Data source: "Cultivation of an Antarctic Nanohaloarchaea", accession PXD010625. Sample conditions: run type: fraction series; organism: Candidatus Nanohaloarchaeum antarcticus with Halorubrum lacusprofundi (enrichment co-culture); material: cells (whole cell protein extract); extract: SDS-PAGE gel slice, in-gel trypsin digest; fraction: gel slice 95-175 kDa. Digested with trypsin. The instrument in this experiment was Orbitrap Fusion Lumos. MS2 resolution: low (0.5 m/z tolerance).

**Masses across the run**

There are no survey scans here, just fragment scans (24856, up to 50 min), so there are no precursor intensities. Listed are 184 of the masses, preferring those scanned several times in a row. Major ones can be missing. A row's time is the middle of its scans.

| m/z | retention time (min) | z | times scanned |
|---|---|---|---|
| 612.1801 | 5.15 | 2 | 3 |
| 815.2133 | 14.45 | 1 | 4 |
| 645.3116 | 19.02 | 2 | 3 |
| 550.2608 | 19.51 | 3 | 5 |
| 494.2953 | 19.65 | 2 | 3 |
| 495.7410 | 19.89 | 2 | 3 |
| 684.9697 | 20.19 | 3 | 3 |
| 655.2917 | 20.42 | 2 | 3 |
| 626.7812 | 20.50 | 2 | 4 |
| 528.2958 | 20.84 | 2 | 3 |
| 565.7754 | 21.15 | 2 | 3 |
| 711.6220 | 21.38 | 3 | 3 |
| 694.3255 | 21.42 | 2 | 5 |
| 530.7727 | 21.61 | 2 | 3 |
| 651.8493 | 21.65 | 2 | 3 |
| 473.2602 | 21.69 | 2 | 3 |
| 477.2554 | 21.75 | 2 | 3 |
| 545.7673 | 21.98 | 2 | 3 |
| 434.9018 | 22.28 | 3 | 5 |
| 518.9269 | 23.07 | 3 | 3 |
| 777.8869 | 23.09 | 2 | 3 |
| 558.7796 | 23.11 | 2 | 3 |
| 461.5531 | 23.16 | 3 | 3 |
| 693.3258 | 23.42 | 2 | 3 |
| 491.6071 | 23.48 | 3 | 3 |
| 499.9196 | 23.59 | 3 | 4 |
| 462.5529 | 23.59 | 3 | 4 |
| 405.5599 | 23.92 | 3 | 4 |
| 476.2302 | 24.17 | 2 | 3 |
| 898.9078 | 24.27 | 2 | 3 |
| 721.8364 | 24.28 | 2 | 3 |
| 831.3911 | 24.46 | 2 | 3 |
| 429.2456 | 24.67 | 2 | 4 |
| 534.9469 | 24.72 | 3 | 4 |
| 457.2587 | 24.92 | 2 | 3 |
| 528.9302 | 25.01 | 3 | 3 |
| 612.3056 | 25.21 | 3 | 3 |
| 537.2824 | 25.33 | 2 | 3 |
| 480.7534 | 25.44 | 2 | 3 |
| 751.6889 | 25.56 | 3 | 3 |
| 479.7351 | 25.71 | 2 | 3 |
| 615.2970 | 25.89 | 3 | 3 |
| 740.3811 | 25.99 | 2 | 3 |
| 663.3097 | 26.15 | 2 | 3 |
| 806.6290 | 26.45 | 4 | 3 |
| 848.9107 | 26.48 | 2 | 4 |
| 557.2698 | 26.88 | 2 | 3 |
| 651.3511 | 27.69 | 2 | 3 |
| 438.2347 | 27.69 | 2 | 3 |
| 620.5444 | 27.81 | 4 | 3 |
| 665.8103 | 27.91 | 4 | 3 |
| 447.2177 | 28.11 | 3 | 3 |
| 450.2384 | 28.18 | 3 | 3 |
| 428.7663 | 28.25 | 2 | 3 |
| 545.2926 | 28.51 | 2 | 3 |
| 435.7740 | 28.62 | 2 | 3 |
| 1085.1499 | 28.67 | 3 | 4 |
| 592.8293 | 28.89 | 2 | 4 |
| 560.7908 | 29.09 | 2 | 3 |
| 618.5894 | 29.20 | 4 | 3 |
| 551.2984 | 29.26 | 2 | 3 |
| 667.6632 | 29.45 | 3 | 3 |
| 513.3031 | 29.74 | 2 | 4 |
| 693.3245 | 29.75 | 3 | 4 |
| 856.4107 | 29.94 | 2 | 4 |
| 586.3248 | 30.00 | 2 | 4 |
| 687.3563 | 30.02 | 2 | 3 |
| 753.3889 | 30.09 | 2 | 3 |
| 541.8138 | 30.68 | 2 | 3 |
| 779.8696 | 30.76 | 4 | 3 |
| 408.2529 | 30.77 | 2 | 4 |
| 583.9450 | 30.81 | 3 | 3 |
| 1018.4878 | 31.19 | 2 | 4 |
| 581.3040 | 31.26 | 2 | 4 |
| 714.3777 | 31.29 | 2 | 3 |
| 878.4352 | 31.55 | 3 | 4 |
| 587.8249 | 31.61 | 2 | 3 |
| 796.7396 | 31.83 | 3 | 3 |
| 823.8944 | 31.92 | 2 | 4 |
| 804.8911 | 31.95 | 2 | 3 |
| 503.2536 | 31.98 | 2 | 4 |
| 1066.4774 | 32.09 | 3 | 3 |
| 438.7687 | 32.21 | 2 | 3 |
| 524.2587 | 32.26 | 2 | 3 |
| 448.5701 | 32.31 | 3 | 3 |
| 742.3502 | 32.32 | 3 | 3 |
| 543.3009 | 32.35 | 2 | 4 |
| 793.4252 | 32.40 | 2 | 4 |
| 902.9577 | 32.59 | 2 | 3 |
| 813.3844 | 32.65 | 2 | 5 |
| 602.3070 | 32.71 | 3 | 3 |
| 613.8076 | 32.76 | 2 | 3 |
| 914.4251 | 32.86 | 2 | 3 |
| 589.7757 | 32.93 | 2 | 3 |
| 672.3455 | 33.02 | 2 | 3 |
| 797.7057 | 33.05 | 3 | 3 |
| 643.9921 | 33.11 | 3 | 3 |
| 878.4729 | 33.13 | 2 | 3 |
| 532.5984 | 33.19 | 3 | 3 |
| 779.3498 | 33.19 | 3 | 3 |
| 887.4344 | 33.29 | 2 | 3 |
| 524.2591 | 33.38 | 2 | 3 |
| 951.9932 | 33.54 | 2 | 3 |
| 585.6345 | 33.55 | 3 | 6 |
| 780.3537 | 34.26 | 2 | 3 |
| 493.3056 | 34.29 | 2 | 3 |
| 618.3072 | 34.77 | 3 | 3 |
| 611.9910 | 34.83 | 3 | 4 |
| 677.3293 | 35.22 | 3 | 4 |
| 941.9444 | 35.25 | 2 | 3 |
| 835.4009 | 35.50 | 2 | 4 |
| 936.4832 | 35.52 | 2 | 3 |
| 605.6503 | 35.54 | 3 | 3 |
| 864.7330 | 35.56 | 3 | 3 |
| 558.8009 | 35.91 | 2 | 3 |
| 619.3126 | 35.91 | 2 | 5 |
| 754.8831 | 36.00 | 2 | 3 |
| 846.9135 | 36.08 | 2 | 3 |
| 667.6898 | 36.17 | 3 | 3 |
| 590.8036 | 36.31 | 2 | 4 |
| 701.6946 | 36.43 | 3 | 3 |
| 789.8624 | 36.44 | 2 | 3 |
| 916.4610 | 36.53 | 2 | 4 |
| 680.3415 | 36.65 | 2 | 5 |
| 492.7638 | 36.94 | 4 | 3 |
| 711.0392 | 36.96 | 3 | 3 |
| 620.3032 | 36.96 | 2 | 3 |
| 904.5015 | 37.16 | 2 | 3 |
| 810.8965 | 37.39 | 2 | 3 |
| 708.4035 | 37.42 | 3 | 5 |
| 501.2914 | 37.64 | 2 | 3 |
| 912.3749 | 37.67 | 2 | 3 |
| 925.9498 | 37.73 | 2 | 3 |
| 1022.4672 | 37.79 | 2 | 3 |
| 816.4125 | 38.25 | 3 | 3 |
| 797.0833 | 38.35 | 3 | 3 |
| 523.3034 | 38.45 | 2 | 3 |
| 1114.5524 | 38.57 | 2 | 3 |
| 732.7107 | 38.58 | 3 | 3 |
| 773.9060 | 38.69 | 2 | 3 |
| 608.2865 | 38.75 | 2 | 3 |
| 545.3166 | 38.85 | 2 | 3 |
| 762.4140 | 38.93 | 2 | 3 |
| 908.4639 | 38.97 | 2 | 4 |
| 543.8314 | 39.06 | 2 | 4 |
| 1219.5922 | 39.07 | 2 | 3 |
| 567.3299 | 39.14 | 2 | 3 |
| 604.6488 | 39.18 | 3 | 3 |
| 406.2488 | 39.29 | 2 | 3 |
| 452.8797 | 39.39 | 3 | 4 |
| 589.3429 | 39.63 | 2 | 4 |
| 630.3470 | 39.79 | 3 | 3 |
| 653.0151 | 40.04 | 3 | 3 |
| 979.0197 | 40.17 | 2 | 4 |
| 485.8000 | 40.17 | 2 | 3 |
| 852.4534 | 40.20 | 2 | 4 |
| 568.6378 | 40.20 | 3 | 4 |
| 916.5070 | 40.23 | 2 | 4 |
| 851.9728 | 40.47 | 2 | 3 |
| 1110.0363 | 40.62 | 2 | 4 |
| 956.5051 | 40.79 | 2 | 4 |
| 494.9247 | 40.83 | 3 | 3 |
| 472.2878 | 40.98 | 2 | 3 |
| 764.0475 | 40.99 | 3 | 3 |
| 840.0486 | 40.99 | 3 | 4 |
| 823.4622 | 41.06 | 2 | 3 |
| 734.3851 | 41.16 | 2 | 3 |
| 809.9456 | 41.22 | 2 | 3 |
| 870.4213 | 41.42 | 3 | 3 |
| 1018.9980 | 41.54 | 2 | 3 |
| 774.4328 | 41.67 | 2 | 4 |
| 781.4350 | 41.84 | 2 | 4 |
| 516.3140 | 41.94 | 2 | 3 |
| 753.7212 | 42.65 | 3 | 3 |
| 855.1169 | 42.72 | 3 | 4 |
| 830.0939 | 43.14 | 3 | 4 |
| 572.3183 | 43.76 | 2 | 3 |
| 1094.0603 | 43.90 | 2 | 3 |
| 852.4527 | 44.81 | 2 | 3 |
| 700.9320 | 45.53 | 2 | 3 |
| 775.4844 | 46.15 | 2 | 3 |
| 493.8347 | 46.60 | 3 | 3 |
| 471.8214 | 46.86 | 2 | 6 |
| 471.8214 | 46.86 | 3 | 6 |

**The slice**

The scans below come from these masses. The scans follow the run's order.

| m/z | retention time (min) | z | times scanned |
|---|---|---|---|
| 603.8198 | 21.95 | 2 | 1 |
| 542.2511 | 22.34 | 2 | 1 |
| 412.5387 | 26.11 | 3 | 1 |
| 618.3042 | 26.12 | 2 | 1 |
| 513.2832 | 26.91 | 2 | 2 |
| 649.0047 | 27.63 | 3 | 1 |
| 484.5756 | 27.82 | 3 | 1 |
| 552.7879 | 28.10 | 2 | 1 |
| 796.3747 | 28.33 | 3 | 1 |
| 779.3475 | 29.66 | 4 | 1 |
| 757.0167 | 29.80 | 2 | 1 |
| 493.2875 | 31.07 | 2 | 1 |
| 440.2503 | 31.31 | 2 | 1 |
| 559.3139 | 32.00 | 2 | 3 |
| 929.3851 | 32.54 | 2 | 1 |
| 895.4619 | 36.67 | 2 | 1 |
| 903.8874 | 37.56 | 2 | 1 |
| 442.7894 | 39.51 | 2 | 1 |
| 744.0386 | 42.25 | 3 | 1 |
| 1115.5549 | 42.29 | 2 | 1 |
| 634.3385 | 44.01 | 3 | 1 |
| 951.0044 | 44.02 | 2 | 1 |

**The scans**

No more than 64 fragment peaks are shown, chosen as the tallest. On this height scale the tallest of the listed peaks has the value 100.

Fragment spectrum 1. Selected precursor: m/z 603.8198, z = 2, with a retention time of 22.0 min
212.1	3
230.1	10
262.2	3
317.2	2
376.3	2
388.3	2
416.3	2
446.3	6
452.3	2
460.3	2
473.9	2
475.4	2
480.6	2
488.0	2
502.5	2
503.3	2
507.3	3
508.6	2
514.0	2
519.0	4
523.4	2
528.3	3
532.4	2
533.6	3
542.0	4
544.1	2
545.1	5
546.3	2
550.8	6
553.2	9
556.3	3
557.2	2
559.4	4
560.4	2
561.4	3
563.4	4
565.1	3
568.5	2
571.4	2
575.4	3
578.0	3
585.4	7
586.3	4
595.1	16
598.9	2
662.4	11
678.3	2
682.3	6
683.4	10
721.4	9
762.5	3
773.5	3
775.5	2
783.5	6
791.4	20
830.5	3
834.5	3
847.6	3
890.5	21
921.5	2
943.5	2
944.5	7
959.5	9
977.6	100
ID: TKSVETDASLR, 99%
Peak assignments: b2-H2O at 212.1; b2 at 230.1; b3 at 317.2; a4 at 388.3; b4 at 416.3; y4 at 446.3; b5-NH3 at 528.3; y10(2+) at 553.2; y5 at 561.4; precursor-H2O(2+) at 595.1; y6 at 662.4; y7 at 791.4; y8 at 890.5; y9-H2O at 959.5; y9 at 977.6

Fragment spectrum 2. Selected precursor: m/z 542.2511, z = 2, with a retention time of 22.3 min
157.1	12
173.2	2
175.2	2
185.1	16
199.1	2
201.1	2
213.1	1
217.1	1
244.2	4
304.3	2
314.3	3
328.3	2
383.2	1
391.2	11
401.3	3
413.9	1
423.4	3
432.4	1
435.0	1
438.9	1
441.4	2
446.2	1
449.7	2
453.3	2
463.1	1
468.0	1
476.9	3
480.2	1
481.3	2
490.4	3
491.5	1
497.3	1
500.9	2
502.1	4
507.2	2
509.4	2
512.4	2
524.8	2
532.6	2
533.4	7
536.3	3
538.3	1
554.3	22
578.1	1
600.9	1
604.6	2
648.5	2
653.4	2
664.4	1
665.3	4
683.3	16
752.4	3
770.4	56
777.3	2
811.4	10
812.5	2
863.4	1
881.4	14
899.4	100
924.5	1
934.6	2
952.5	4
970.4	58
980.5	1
ID: LAESEYSER, 99%
Peak assignments: a2 or y1-H2O at 157.1; b2 at 185.1; y2 at 304.3; b3 at 314.3; y3 at 391.2; b4 at 401.3; precursor-H2O(2+) at 533.4; y4-H2O at 536.3; y4 at 554.3; y5 at 683.3; y6 at 770.4; y7-H2O or a8 at 881.4; y7 at 899.4; y8-H2O at 952.5; y8 at 970.4

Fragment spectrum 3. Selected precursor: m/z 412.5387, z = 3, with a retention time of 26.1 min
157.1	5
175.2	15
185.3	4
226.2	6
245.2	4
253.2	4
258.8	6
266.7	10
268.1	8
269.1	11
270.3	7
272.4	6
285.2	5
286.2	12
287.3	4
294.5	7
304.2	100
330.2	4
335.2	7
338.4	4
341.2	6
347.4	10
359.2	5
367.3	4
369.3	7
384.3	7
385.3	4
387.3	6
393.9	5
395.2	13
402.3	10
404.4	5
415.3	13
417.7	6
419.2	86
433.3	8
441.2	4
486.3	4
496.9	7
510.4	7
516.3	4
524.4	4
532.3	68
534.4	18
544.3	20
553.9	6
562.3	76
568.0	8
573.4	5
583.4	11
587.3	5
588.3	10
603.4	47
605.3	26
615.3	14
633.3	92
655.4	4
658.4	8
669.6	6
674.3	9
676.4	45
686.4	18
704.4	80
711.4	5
ID: ERFEAALDER, 99%
Peak assignments: y1-H2O at 157.1; y1 at 175.2; y4(2+) at 266.7; b2-H2O at 268.1; b2-NH3 at 269.1; b2 at 286.2; y2 at 304.2; y7(2+) at 402.3; b3-H2O at 415.3; y3 at 419.2; b3 at 433.3; y4 at 532.3; b4-H2O at 544.3; y9(2+) at 553.9; b4 at 562.3; y5 at 603.4; b5-H2O at 615.3; b5 at 633.3; y6 at 674.3; b6-H2O at 686.4; b6 at 704.4

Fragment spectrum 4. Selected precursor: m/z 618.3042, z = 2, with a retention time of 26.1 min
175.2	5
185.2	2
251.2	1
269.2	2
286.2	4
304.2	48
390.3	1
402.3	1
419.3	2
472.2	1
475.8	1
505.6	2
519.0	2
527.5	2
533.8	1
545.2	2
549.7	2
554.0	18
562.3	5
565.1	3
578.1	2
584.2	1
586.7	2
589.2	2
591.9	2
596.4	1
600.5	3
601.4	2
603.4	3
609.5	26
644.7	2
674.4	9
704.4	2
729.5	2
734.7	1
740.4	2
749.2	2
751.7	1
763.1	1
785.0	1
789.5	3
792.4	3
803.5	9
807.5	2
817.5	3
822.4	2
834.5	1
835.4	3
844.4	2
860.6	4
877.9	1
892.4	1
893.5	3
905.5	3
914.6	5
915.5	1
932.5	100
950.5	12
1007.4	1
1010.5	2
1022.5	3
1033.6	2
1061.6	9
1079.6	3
Same neutral mass as scan 3, in a different charge state and at about the same time. The peaks in common include scan 3's b4, b6, y1, y2, y5, y6 and y9(2+).
ID: ERFEAALDER, 99%
Peak assignments: y1 at 175.2; b2-NH3 at 269.2; y2 at 304.2; b4-NH3 at 545.2; y9(2+) at 554.0; b4 at 562.3; y5 at 603.4; precursor-H2O(2+) at 609.5; y6 at 674.4; b6 at 704.4; a7 at 789.5; y7 at 803.5; b7 at 817.5; b8-H2O at 914.6; b8 at 932.5; y8 at 950.5; b9 at 1061.6

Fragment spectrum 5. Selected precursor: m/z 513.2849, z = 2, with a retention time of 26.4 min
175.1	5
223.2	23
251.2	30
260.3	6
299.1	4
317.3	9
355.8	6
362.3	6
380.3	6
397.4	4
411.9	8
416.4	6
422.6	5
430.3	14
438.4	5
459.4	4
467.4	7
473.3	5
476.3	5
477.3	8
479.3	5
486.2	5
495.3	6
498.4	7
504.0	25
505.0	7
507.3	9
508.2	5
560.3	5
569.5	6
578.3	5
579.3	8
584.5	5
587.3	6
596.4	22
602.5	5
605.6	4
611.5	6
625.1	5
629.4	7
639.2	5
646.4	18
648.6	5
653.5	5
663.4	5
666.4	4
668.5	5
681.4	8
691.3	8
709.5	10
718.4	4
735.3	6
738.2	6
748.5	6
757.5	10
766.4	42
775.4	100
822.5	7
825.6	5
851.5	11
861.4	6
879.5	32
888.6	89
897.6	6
ID: HLESELGLK, 99%
Peak assignments: a2 at 223.2; b2 at 251.2; y2 at 260.3; y3 at 317.3; b3-H2O at 362.3; b3 at 380.3; y4 at 430.3; b4 at 467.4; b5-H2O at 578.3; b5-NH3 at 579.3; b5 at 596.4; y6-NH3 at 629.4; y6 at 646.4; a6 at 681.4; b6-H2O at 691.3; b6 at 709.5; b7-H2O at 748.5; y7-H2O at 757.5; b7 at 766.4; y7 at 775.4; a8 at 851.5; b8-H2O at 861.4; b8 at 879.5; y8 at 888.6

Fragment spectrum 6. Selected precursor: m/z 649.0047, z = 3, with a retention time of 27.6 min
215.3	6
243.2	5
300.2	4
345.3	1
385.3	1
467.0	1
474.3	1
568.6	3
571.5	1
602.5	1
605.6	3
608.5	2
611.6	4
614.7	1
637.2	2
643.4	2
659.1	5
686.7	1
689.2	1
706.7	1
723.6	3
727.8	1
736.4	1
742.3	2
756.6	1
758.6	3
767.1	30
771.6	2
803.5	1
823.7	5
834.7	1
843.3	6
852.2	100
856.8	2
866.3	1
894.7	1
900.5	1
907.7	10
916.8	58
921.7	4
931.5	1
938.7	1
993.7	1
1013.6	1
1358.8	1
ID: IEGISELRDESNKEGIR, 99%
Peak assignments: a2 at 215.3; b2 at 243.2; b3 at 300.2; y15(3+) at 568.6; y16(3+) at 611.6; precursor-H2O(3+) at 643.4; y11(2+) at 659.1; y12(2+) at 723.6; y13(2+) at 767.1; y14(2+) at 823.7; y15(2+) at 852.2; y16-H2O(2+) at 907.7; y16(2+) at 916.8; b9 at 1013.6

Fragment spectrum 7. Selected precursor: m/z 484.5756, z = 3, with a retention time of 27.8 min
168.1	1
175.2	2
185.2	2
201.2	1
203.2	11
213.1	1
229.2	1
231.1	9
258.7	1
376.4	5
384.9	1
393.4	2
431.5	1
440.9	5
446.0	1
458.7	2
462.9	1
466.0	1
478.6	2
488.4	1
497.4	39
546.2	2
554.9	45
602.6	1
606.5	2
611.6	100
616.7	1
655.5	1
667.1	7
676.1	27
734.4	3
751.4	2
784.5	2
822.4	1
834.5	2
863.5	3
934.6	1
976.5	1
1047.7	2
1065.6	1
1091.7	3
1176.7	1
ID: TEIDLEQYRER, 99%
Peak assignments: a2 at 203.2; b2 at 231.1; y5(2+) at 376.4; y6(2+) at 440.9; precursor-H2O(3+) at 478.6; y7(2+) at 497.4; y8(2+) at 554.9; y9(2+) at 611.6; y10-H2O(2+) at 667.1; y10(2+) at 676.1; y5-NH3 at 734.4; y5 at 751.4; y6-NH3 at 863.5; y8-NH3 at 1091.7

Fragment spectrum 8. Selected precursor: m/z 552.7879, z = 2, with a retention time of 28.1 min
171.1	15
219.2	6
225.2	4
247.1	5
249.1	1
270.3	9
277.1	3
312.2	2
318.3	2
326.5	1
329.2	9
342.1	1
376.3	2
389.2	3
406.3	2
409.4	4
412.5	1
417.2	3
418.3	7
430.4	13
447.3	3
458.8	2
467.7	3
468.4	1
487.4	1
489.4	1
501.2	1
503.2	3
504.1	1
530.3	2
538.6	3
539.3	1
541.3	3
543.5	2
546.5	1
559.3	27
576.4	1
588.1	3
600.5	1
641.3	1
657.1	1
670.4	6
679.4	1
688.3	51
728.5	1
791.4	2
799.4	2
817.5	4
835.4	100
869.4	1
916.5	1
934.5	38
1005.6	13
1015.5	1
ID: VAVFEETPGR, 99%
Peak assignments: b2 at 171.1; b3 at 270.3; y3-NH3 at 312.2; y3 at 329.2; a4 at 389.2; y7-H2O(2+) at 409.4; b4 at 417.2; y7(2+) at 418.3; y4 at 430.4; y8-H2O(2+) at 458.8; y9(2+) at 503.2; y5-H2O at 541.3; y5 at 559.3; y6-H2O at 670.4; y6 at 688.3; y7-H2O at 817.5; y7 at 835.4; y8 at 934.5; y9 at 1005.6

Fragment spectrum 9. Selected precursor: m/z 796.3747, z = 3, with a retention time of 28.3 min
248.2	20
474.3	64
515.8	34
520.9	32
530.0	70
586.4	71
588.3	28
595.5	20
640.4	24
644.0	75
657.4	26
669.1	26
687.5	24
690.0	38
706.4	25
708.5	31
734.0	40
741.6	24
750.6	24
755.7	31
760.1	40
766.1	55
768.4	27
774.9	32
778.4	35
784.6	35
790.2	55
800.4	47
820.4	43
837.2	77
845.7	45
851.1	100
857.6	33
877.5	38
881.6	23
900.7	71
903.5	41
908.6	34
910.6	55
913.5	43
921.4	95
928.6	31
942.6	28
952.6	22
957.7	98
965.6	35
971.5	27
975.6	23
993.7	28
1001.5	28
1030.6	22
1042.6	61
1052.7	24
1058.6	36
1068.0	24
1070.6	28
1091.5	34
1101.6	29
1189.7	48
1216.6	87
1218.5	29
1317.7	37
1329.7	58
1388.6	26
ID: GARGEDAYTHLDEDGLVNPETK, 99%
Peak assignments: y2 at 248.2; y4 at 474.3; b10(2+) or b15(3+) at 530.0; b11(2+) or b6 at 586.4; y5 at 588.3; b12(2+) at 644.0; b7 at 657.4; y6 at 687.5; b13(2+) at 708.5; y13(2+) at 734.0; b14(2+) at 766.1; y14(2+) at 784.6; y7 at 800.4; b8 at 820.4; b16(2+) at 851.1; y8 at 857.6; b17(2+) at 900.7; b9 at 921.4; b18(2+) at 957.7; a10 at 1030.6; b10 at 1058.6; b20(2+) at 1070.6; y10 at 1101.6; y11 at 1216.6; y12 at 1329.7

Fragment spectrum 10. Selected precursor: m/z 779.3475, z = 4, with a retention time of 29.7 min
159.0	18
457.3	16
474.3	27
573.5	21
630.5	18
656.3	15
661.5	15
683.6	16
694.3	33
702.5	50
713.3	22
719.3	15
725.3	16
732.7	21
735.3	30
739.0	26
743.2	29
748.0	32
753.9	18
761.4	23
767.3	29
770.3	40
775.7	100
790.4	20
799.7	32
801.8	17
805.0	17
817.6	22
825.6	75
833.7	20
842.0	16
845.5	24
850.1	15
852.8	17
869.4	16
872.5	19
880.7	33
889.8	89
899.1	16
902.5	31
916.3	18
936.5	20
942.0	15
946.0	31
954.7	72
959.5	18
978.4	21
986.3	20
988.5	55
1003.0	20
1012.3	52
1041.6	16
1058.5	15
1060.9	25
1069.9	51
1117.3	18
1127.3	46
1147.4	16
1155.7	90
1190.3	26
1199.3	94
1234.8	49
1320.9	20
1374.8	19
ID: not identified

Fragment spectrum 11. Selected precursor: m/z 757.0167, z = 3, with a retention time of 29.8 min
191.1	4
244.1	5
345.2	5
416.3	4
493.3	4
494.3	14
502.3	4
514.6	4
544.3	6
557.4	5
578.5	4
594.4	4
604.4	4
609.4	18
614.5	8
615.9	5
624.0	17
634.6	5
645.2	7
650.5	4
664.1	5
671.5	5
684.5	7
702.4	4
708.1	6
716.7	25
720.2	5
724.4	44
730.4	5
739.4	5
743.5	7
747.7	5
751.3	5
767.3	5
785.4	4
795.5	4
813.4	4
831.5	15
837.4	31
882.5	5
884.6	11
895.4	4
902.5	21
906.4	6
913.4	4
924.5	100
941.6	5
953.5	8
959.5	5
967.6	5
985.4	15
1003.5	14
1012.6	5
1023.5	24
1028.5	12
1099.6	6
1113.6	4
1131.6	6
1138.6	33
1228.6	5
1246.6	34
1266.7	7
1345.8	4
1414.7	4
ID: FASTHTGEATQN[Deamidated]VSLDDYVGR, 99%
Peak assignments: a2 at 191.1; b8(2+) at 416.3; b10-H2O(2+) at 493.3; y4 at 494.3; b10(2+) at 502.3; b5 at 544.3; b11-H2O(2+) at 557.4; y5 at 609.4; b12(2+) at 624.0; b7 at 702.4; b14(2+) at 716.7; y6 at 724.4; b8 at 831.5; y7 at 837.4; b9-H2O at 884.6; b9 at 902.5; y8-H2O at 906.4; y8 at 924.5; b10-H2O at 985.4; b10 at 1003.5; y9 at 1023.5; b11-H2O at 1113.6; b11 at 1131.6; y10 at 1138.6; b12-H2O at 1228.6; b12 at 1246.6; y11 at 1266.7; b13 at 1345.8; b14-H2O at 1414.7

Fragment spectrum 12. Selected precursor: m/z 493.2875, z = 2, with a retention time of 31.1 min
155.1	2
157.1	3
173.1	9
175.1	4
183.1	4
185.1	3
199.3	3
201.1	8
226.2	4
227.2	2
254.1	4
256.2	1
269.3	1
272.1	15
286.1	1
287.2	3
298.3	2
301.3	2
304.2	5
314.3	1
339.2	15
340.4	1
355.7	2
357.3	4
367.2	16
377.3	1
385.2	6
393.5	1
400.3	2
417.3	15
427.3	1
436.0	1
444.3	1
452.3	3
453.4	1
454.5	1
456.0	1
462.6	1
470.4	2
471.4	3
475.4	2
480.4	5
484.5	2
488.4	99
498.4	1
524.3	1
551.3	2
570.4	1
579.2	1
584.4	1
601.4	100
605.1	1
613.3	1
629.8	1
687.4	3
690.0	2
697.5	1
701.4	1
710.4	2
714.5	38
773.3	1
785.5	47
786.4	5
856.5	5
ID: EAALIAIER, 99%
Peak assignments: y1-H2O at 157.1; a2 at 173.1; y1 at 175.1; b2-H2O at 183.1; b2 at 201.1; b3-H2O at 254.1; b3 at 272.1; y2-NH3 at 287.2; y5(2+) at 301.3; y2 at 304.2; a4 at 357.3; b4-H2O at 367.2; b4 at 385.2; y3-NH3 at 400.3; y3 at 417.3; b5-H2O at 480.4; y4 at 488.4; b6-H2O at 551.3; y5 at 601.4; y6 at 714.5; y7 at 785.5; y7+i at 786.4; y8 at 856.5

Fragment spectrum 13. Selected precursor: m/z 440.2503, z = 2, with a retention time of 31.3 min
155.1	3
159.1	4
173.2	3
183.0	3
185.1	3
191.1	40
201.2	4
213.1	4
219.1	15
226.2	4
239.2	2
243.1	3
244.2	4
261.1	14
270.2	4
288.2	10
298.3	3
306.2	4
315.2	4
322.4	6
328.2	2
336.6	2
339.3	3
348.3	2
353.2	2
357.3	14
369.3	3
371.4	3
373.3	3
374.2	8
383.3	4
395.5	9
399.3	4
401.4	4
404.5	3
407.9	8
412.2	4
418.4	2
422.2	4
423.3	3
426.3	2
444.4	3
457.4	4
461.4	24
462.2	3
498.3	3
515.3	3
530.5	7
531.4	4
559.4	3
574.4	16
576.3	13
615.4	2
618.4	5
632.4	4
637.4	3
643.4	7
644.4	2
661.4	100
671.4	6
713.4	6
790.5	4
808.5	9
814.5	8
ID: AFSLSLNK, 99%
Peak assignments: a2 at 191.1; b2-H2O at 201.2; b2 at 219.1; y2-H2O at 243.1; y2-NH3 at 244.2; y2 at 261.1; b3 at 306.2; y3-NH3 at 357.3; y3 at 374.2; y4 at 461.4; y4+i at 462.2; y5 at 574.4; y6-H2O at 643.4; y6 at 661.4; y7-H2O at 790.5; y7 at 808.5

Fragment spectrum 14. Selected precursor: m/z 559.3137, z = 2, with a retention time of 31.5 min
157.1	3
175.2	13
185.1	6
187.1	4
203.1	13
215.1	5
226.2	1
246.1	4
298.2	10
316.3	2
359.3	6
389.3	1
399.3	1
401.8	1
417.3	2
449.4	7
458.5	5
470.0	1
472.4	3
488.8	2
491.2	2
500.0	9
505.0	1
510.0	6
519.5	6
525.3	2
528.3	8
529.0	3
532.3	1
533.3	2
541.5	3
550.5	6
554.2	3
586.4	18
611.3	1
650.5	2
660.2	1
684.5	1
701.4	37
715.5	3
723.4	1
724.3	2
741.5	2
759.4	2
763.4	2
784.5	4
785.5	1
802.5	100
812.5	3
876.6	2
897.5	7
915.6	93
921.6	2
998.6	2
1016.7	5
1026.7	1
ID: TTLTDNLLAR, 99%
Peak assignments: y1-H2O at 157.1; y1 or a2 at 175.2; b2-H2O at 185.1; b2 at 203.1; y2 at 246.1; b3-H2O at 298.2; y3 at 359.3; b4 at 417.3; y8(2+) at 458.5; y4 at 472.4; y9-H2O(2+) at 500.0; b5 at 532.3; precursor-H2O(2+) at 550.5; y5 at 586.4; y6 at 701.4; b7 at 759.4; y7-H2O at 784.5; y7 at 802.5; y8-H2O at 897.5; y8 at 915.6; y9-H2O at 998.6; y9 at 1016.7

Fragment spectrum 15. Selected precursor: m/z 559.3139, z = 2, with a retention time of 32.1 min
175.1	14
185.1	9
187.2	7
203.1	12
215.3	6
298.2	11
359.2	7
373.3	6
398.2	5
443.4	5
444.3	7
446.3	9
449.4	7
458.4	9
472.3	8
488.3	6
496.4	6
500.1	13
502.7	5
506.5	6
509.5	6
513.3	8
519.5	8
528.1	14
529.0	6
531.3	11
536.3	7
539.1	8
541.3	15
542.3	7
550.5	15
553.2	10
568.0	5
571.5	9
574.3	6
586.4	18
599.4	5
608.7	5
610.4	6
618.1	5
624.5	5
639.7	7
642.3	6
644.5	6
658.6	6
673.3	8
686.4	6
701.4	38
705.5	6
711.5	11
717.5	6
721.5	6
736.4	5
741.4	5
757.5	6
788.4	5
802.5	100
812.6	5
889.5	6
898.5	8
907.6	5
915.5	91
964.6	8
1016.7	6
Same precursor as scan 14. Shared peaks include that scan's y3, y4, y5, y6, y7, y8, y8(2+) and y9.
ID: TTLTDNLLAR, 99%
Peak assignments: y1 or a2 at 175.1; b2-H2O at 185.1; b2 at 203.1; b3-H2O at 298.2; y3 at 359.2; y8(2+) at 458.4; y4 at 472.3; precursor-H2O(2+) at 550.5; y5 at 586.4; y6 at 701.4; b7-H2O at 741.4; y7 at 802.5; y8-NH3 at 898.5; y8 at 915.5; y9 at 1016.7

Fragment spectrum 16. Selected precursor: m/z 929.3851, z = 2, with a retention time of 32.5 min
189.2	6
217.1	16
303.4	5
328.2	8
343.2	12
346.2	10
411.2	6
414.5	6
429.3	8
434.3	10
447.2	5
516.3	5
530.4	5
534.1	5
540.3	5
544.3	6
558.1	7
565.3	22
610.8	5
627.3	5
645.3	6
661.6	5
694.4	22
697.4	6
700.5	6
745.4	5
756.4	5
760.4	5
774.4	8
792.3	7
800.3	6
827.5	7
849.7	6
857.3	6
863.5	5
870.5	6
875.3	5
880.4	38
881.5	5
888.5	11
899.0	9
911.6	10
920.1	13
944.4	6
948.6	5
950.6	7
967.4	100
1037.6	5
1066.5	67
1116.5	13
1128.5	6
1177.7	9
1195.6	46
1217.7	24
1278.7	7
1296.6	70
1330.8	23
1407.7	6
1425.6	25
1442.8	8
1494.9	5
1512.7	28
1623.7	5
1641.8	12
ID: SEESETEVSWEMMQR, 99%
Peak assignments: a2 at 189.2; b2 at 217.1; y2 at 303.4; b3-H2O at 328.2; b3 at 346.2; y3 at 434.3; b5-H2O at 544.3; y4 at 565.3; b6-H2O at 645.3; y5 at 694.4; b7-H2O at 774.4; b7 at 792.3; y6 at 880.4; y6+i at 881.5; y7 at 967.4; y8 at 1066.5; y9 at 1195.6; y10-H2O at 1278.7; y10 at 1296.6; y11-H2O at 1407.7; y11 at 1425.6; y12 at 1512.7; y13-H2O at 1623.7; y13 at 1641.8

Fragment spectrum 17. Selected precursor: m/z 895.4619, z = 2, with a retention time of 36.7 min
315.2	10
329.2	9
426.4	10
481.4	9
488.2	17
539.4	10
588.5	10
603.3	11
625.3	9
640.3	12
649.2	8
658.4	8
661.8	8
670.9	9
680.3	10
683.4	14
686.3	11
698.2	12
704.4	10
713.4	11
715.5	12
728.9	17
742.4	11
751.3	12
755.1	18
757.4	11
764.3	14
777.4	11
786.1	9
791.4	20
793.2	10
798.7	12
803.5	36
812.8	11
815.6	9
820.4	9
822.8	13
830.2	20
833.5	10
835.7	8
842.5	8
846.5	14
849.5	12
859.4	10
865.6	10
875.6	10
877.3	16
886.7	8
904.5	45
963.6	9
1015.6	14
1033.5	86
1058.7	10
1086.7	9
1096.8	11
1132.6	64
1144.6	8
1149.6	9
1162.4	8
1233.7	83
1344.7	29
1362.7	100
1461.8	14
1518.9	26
ID: ISAGVETVETSIDALER, 99%
Peak assignments: b4 at 329.2; y4 at 488.2; y5 at 603.3; b7 at 658.4; b8 at 757.4; y7 at 803.5; precursor-H2O(2+) at 886.7; y8 at 904.5; y9-H2O at 1015.6; y9 at 1033.5; y10 at 1132.6; y11 at 1233.7; y12-H2O at 1344.7; y12 at 1362.7; y13 at 1461.8; y14 at 1518.9

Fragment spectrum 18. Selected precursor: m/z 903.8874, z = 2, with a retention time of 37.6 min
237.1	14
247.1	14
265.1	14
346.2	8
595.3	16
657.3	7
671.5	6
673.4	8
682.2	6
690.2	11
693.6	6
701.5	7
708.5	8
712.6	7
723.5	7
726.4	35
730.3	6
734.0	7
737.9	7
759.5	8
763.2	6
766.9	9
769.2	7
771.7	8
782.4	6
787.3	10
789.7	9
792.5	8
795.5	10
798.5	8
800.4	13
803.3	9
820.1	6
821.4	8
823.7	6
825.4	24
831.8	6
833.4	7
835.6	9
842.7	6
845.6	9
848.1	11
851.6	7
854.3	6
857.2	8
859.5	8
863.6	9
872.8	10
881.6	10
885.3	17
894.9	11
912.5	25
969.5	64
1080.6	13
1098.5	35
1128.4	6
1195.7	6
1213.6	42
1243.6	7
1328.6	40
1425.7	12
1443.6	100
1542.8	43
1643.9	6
ID: YTVDDDEGSVMC[Carbamidomethyl]LFR, 99%
Peak assignments: a2 at 237.1; b2-H2O at 247.1; b2 at 265.1; b3-H2O at 346.2; y4 at 595.3; y5-H2O at 708.5; y5 at 726.4; y6 at 825.4; precursor-H2O(2+) at 894.9; y7 at 912.5; y8 at 969.5; y9-H2O at 1080.6; y9 at 1098.5; y10-H2O at 1195.7; y10 at 1213.6; y11 at 1328.6; y12-H2O at 1425.7; y12 at 1443.6; y13 at 1542.8; y14 at 1643.9

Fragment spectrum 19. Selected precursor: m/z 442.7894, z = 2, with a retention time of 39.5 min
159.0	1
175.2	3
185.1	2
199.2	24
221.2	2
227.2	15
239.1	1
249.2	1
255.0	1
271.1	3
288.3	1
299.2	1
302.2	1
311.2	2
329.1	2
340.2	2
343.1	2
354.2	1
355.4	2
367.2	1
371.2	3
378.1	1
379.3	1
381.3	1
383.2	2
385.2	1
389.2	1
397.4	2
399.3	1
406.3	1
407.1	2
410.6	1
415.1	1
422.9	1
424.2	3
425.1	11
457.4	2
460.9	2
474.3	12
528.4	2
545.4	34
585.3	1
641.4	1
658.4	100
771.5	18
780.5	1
ID: LLLAWLR, 99%
Peak assignments: y1 at 175.2; a2 at 199.2; b2 at 227.2; y2-NH3 at 271.1; b3 at 340.2; y3 at 474.3; y4 at 545.4; y5 at 658.4; y6 at 771.5

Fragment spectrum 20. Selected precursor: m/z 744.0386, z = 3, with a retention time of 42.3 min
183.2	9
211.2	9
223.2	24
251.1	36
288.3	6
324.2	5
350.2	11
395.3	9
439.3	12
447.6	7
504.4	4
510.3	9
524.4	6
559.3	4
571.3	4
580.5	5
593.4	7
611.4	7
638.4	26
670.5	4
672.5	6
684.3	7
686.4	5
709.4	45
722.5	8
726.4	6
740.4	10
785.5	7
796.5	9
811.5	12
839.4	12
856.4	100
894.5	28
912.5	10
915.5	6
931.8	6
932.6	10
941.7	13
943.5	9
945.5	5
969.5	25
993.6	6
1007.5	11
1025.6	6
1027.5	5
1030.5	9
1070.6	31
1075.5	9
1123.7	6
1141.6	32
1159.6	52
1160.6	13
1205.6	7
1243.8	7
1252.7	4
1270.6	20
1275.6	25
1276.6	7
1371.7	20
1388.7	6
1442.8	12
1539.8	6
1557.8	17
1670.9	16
ID: SYVPILDATEATLFANEGYR, 99%
Peak assignments: a2 at 223.2; b2 at 251.1; b3 at 350.2; y3 at 395.3; y4 at 524.4; y10(2+) at 571.3; y5 at 638.4; y12(2+) at 686.4; y6 at 709.4; y7-NH3 at 839.4; y7 at 856.4; b9-NH3 at 943.5; y8 at 969.5; y9 at 1070.6; y10-H2O at 1123.7; y10 at 1141.6; b12-H2O at 1243.8; y11-H2O at 1252.7; y11 at 1270.6; y12 at 1371.7; y13 at 1442.8; y14-H2O at 1539.8; y14 at 1557.8; y15 at 1670.9

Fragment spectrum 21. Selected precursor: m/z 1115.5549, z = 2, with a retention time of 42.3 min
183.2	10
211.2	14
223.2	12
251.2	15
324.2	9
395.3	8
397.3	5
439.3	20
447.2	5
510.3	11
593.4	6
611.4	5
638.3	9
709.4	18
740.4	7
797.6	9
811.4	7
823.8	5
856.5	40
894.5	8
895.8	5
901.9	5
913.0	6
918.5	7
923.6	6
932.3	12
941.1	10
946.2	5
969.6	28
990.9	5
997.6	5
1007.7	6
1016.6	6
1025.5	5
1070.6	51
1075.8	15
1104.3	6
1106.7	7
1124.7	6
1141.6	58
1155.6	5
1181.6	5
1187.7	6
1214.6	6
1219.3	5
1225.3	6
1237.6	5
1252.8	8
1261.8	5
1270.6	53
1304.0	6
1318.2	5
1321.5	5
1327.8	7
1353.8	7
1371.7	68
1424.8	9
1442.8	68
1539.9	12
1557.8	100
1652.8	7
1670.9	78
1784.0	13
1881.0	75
Same neutral mass as scan 20, in a different charge state and at about the same time. Shared peaks include scan 20's y8, y9, y10, y11, y12, y13, y14 and y15.
ID: SYVPILDATEATLFANEGYR, 99%
Peak assignments: a2 at 223.2; b2 at 251.2; y3 at 395.3; b4 at 447.2; y5 at 638.3; y6 at 709.4; y7 at 856.5; y17(2+) at 941.1; y8 at 969.6; y9 at 1070.6; precursor-H2O(2+) at 1106.7; y10-NH3 at 1124.7; y10 at 1141.6; b12 at 1261.8; y11 at 1270.6; y12-H2O at 1353.8; y12 at 1371.7; y13-H2O at 1424.8; y13 at 1442.8; y14 at 1557.8; y15-H2O at 1652.8; y15 at 1670.9; y16 at 1784.0; y17 at 1881.0

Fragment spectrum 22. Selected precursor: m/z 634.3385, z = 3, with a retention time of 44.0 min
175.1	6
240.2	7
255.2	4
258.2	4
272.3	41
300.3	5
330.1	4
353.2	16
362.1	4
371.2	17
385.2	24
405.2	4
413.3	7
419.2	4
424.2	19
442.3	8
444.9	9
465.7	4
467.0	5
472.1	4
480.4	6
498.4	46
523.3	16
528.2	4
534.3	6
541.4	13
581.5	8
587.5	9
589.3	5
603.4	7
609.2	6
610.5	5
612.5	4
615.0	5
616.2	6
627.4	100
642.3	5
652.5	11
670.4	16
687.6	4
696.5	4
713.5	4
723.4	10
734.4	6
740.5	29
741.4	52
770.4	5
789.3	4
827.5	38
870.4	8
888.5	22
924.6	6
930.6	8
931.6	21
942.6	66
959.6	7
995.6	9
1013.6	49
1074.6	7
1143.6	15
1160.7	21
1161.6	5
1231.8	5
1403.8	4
ID: EQLAVEAFADSLELIPR, 99%
Peak assignments: y1 at 175.1; b2-H2O at 240.2; y2-NH3 at 255.2; b2 at 258.2; y2 at 272.3; b3-H2O at 353.2; b3 at 371.2; y3 at 385.2; b4-H2O at 424.2; b4 at 442.3; b8(2+) at 444.9; y4 at 498.4; b5-H2O at 523.3; b5 at 541.4; y5 at 627.4; a6 at 642.3; b6-H2O at 652.5; b6 at 670.4; b7-H2O at 723.4; y6 at 740.5; b7 at 741.4; y7 at 827.5; b8-H2O at 870.4; b8 at 888.5; y8-H2O at 924.6; y8 at 942.6; b9 at 959.6; y9-H2O at 995.6; y9 at 1013.6; b10 at 1074.6; b11-H2O or y10-NH3 at 1143.6; y10 at 1160.7; b11 at 1161.6; y11 at 1231.8; b13 at 1403.8

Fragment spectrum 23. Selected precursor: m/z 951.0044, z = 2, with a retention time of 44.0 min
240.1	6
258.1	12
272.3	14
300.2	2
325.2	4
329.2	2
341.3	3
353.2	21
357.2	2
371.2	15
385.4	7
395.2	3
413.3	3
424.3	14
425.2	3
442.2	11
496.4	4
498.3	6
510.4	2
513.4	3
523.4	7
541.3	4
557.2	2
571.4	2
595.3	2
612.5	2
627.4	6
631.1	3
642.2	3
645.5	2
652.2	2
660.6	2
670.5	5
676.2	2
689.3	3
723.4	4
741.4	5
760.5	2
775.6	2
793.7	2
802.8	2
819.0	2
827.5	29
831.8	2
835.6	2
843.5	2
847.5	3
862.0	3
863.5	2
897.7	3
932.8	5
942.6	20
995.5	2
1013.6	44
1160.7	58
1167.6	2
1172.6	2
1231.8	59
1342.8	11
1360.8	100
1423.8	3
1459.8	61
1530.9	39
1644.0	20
The same neutral mass as scan 22, in a different charge state and at about the same time. Recurring here: scan 22's y3, y4, y5, y7, y8, y9, y10 and y11.
ID: EQLAVEAFADSLELIPR, 99%
Peak assignments: b2-H2O at 240.1; b2 at 258.1; y2 at 272.3; b3-H2O at 353.2; b3 at 371.2; y3 at 385.4; b4-H2O at 424.3; b4 at 442.2; y4 at 498.3; a5 at 513.4; b5-H2O at 523.4; b5 at 541.3; y5 at 627.4; b6 at 670.5; b7-H2O at 723.4; b7 at 741.4; y7 at 827.5; y8 at 942.6; y9-H2O at 995.5; y9 at 1013.6; y10 at 1160.7; y11 at 1231.8; y12-H2O at 1342.8; y12 at 1360.8; y13 at 1459.8; y14 at 1530.9; y15 at 1644.0

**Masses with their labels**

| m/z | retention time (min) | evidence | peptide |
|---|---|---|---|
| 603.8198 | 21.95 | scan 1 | TKSVETDASLR |
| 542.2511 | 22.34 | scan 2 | LAESEYSER |
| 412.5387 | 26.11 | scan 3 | ERFEAALDER |
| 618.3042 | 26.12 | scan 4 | ERFEAALDER |
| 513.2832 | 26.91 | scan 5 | HLESELGLK |
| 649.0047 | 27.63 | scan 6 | IEGISELRDESNKEGIR |
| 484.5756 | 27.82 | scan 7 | TEIDLEQYRER |
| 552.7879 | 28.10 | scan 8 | VAVFEETPGR |
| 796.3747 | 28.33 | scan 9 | GARGEDAYTHLDEDGLVNPETK |
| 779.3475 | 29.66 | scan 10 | unknown |
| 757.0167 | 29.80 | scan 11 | FASTHTGEATQN[Deamidated]VSLDDYVGR |
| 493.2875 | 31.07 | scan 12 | EAALIAIER |
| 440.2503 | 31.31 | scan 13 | AFSLSLNK |
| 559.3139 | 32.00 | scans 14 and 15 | TTLTDNLLAR |
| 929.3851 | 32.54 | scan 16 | SEESETEVSWEMMQR |
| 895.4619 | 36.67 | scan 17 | ISAGVETVETSIDALER |
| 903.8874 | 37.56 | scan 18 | YTVDDDEGSVMC[Carbamidomethyl]LFR |
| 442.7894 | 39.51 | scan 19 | LLLAWLR |
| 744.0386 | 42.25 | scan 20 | SYVPILDATEATLFANEGYR |
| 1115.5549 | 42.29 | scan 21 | SYVPILDATEATLFANEGYR |
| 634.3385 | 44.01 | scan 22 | EQLAVEAFADSLELIPR |
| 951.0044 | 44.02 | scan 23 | EQLAVEAFADSLELIPR |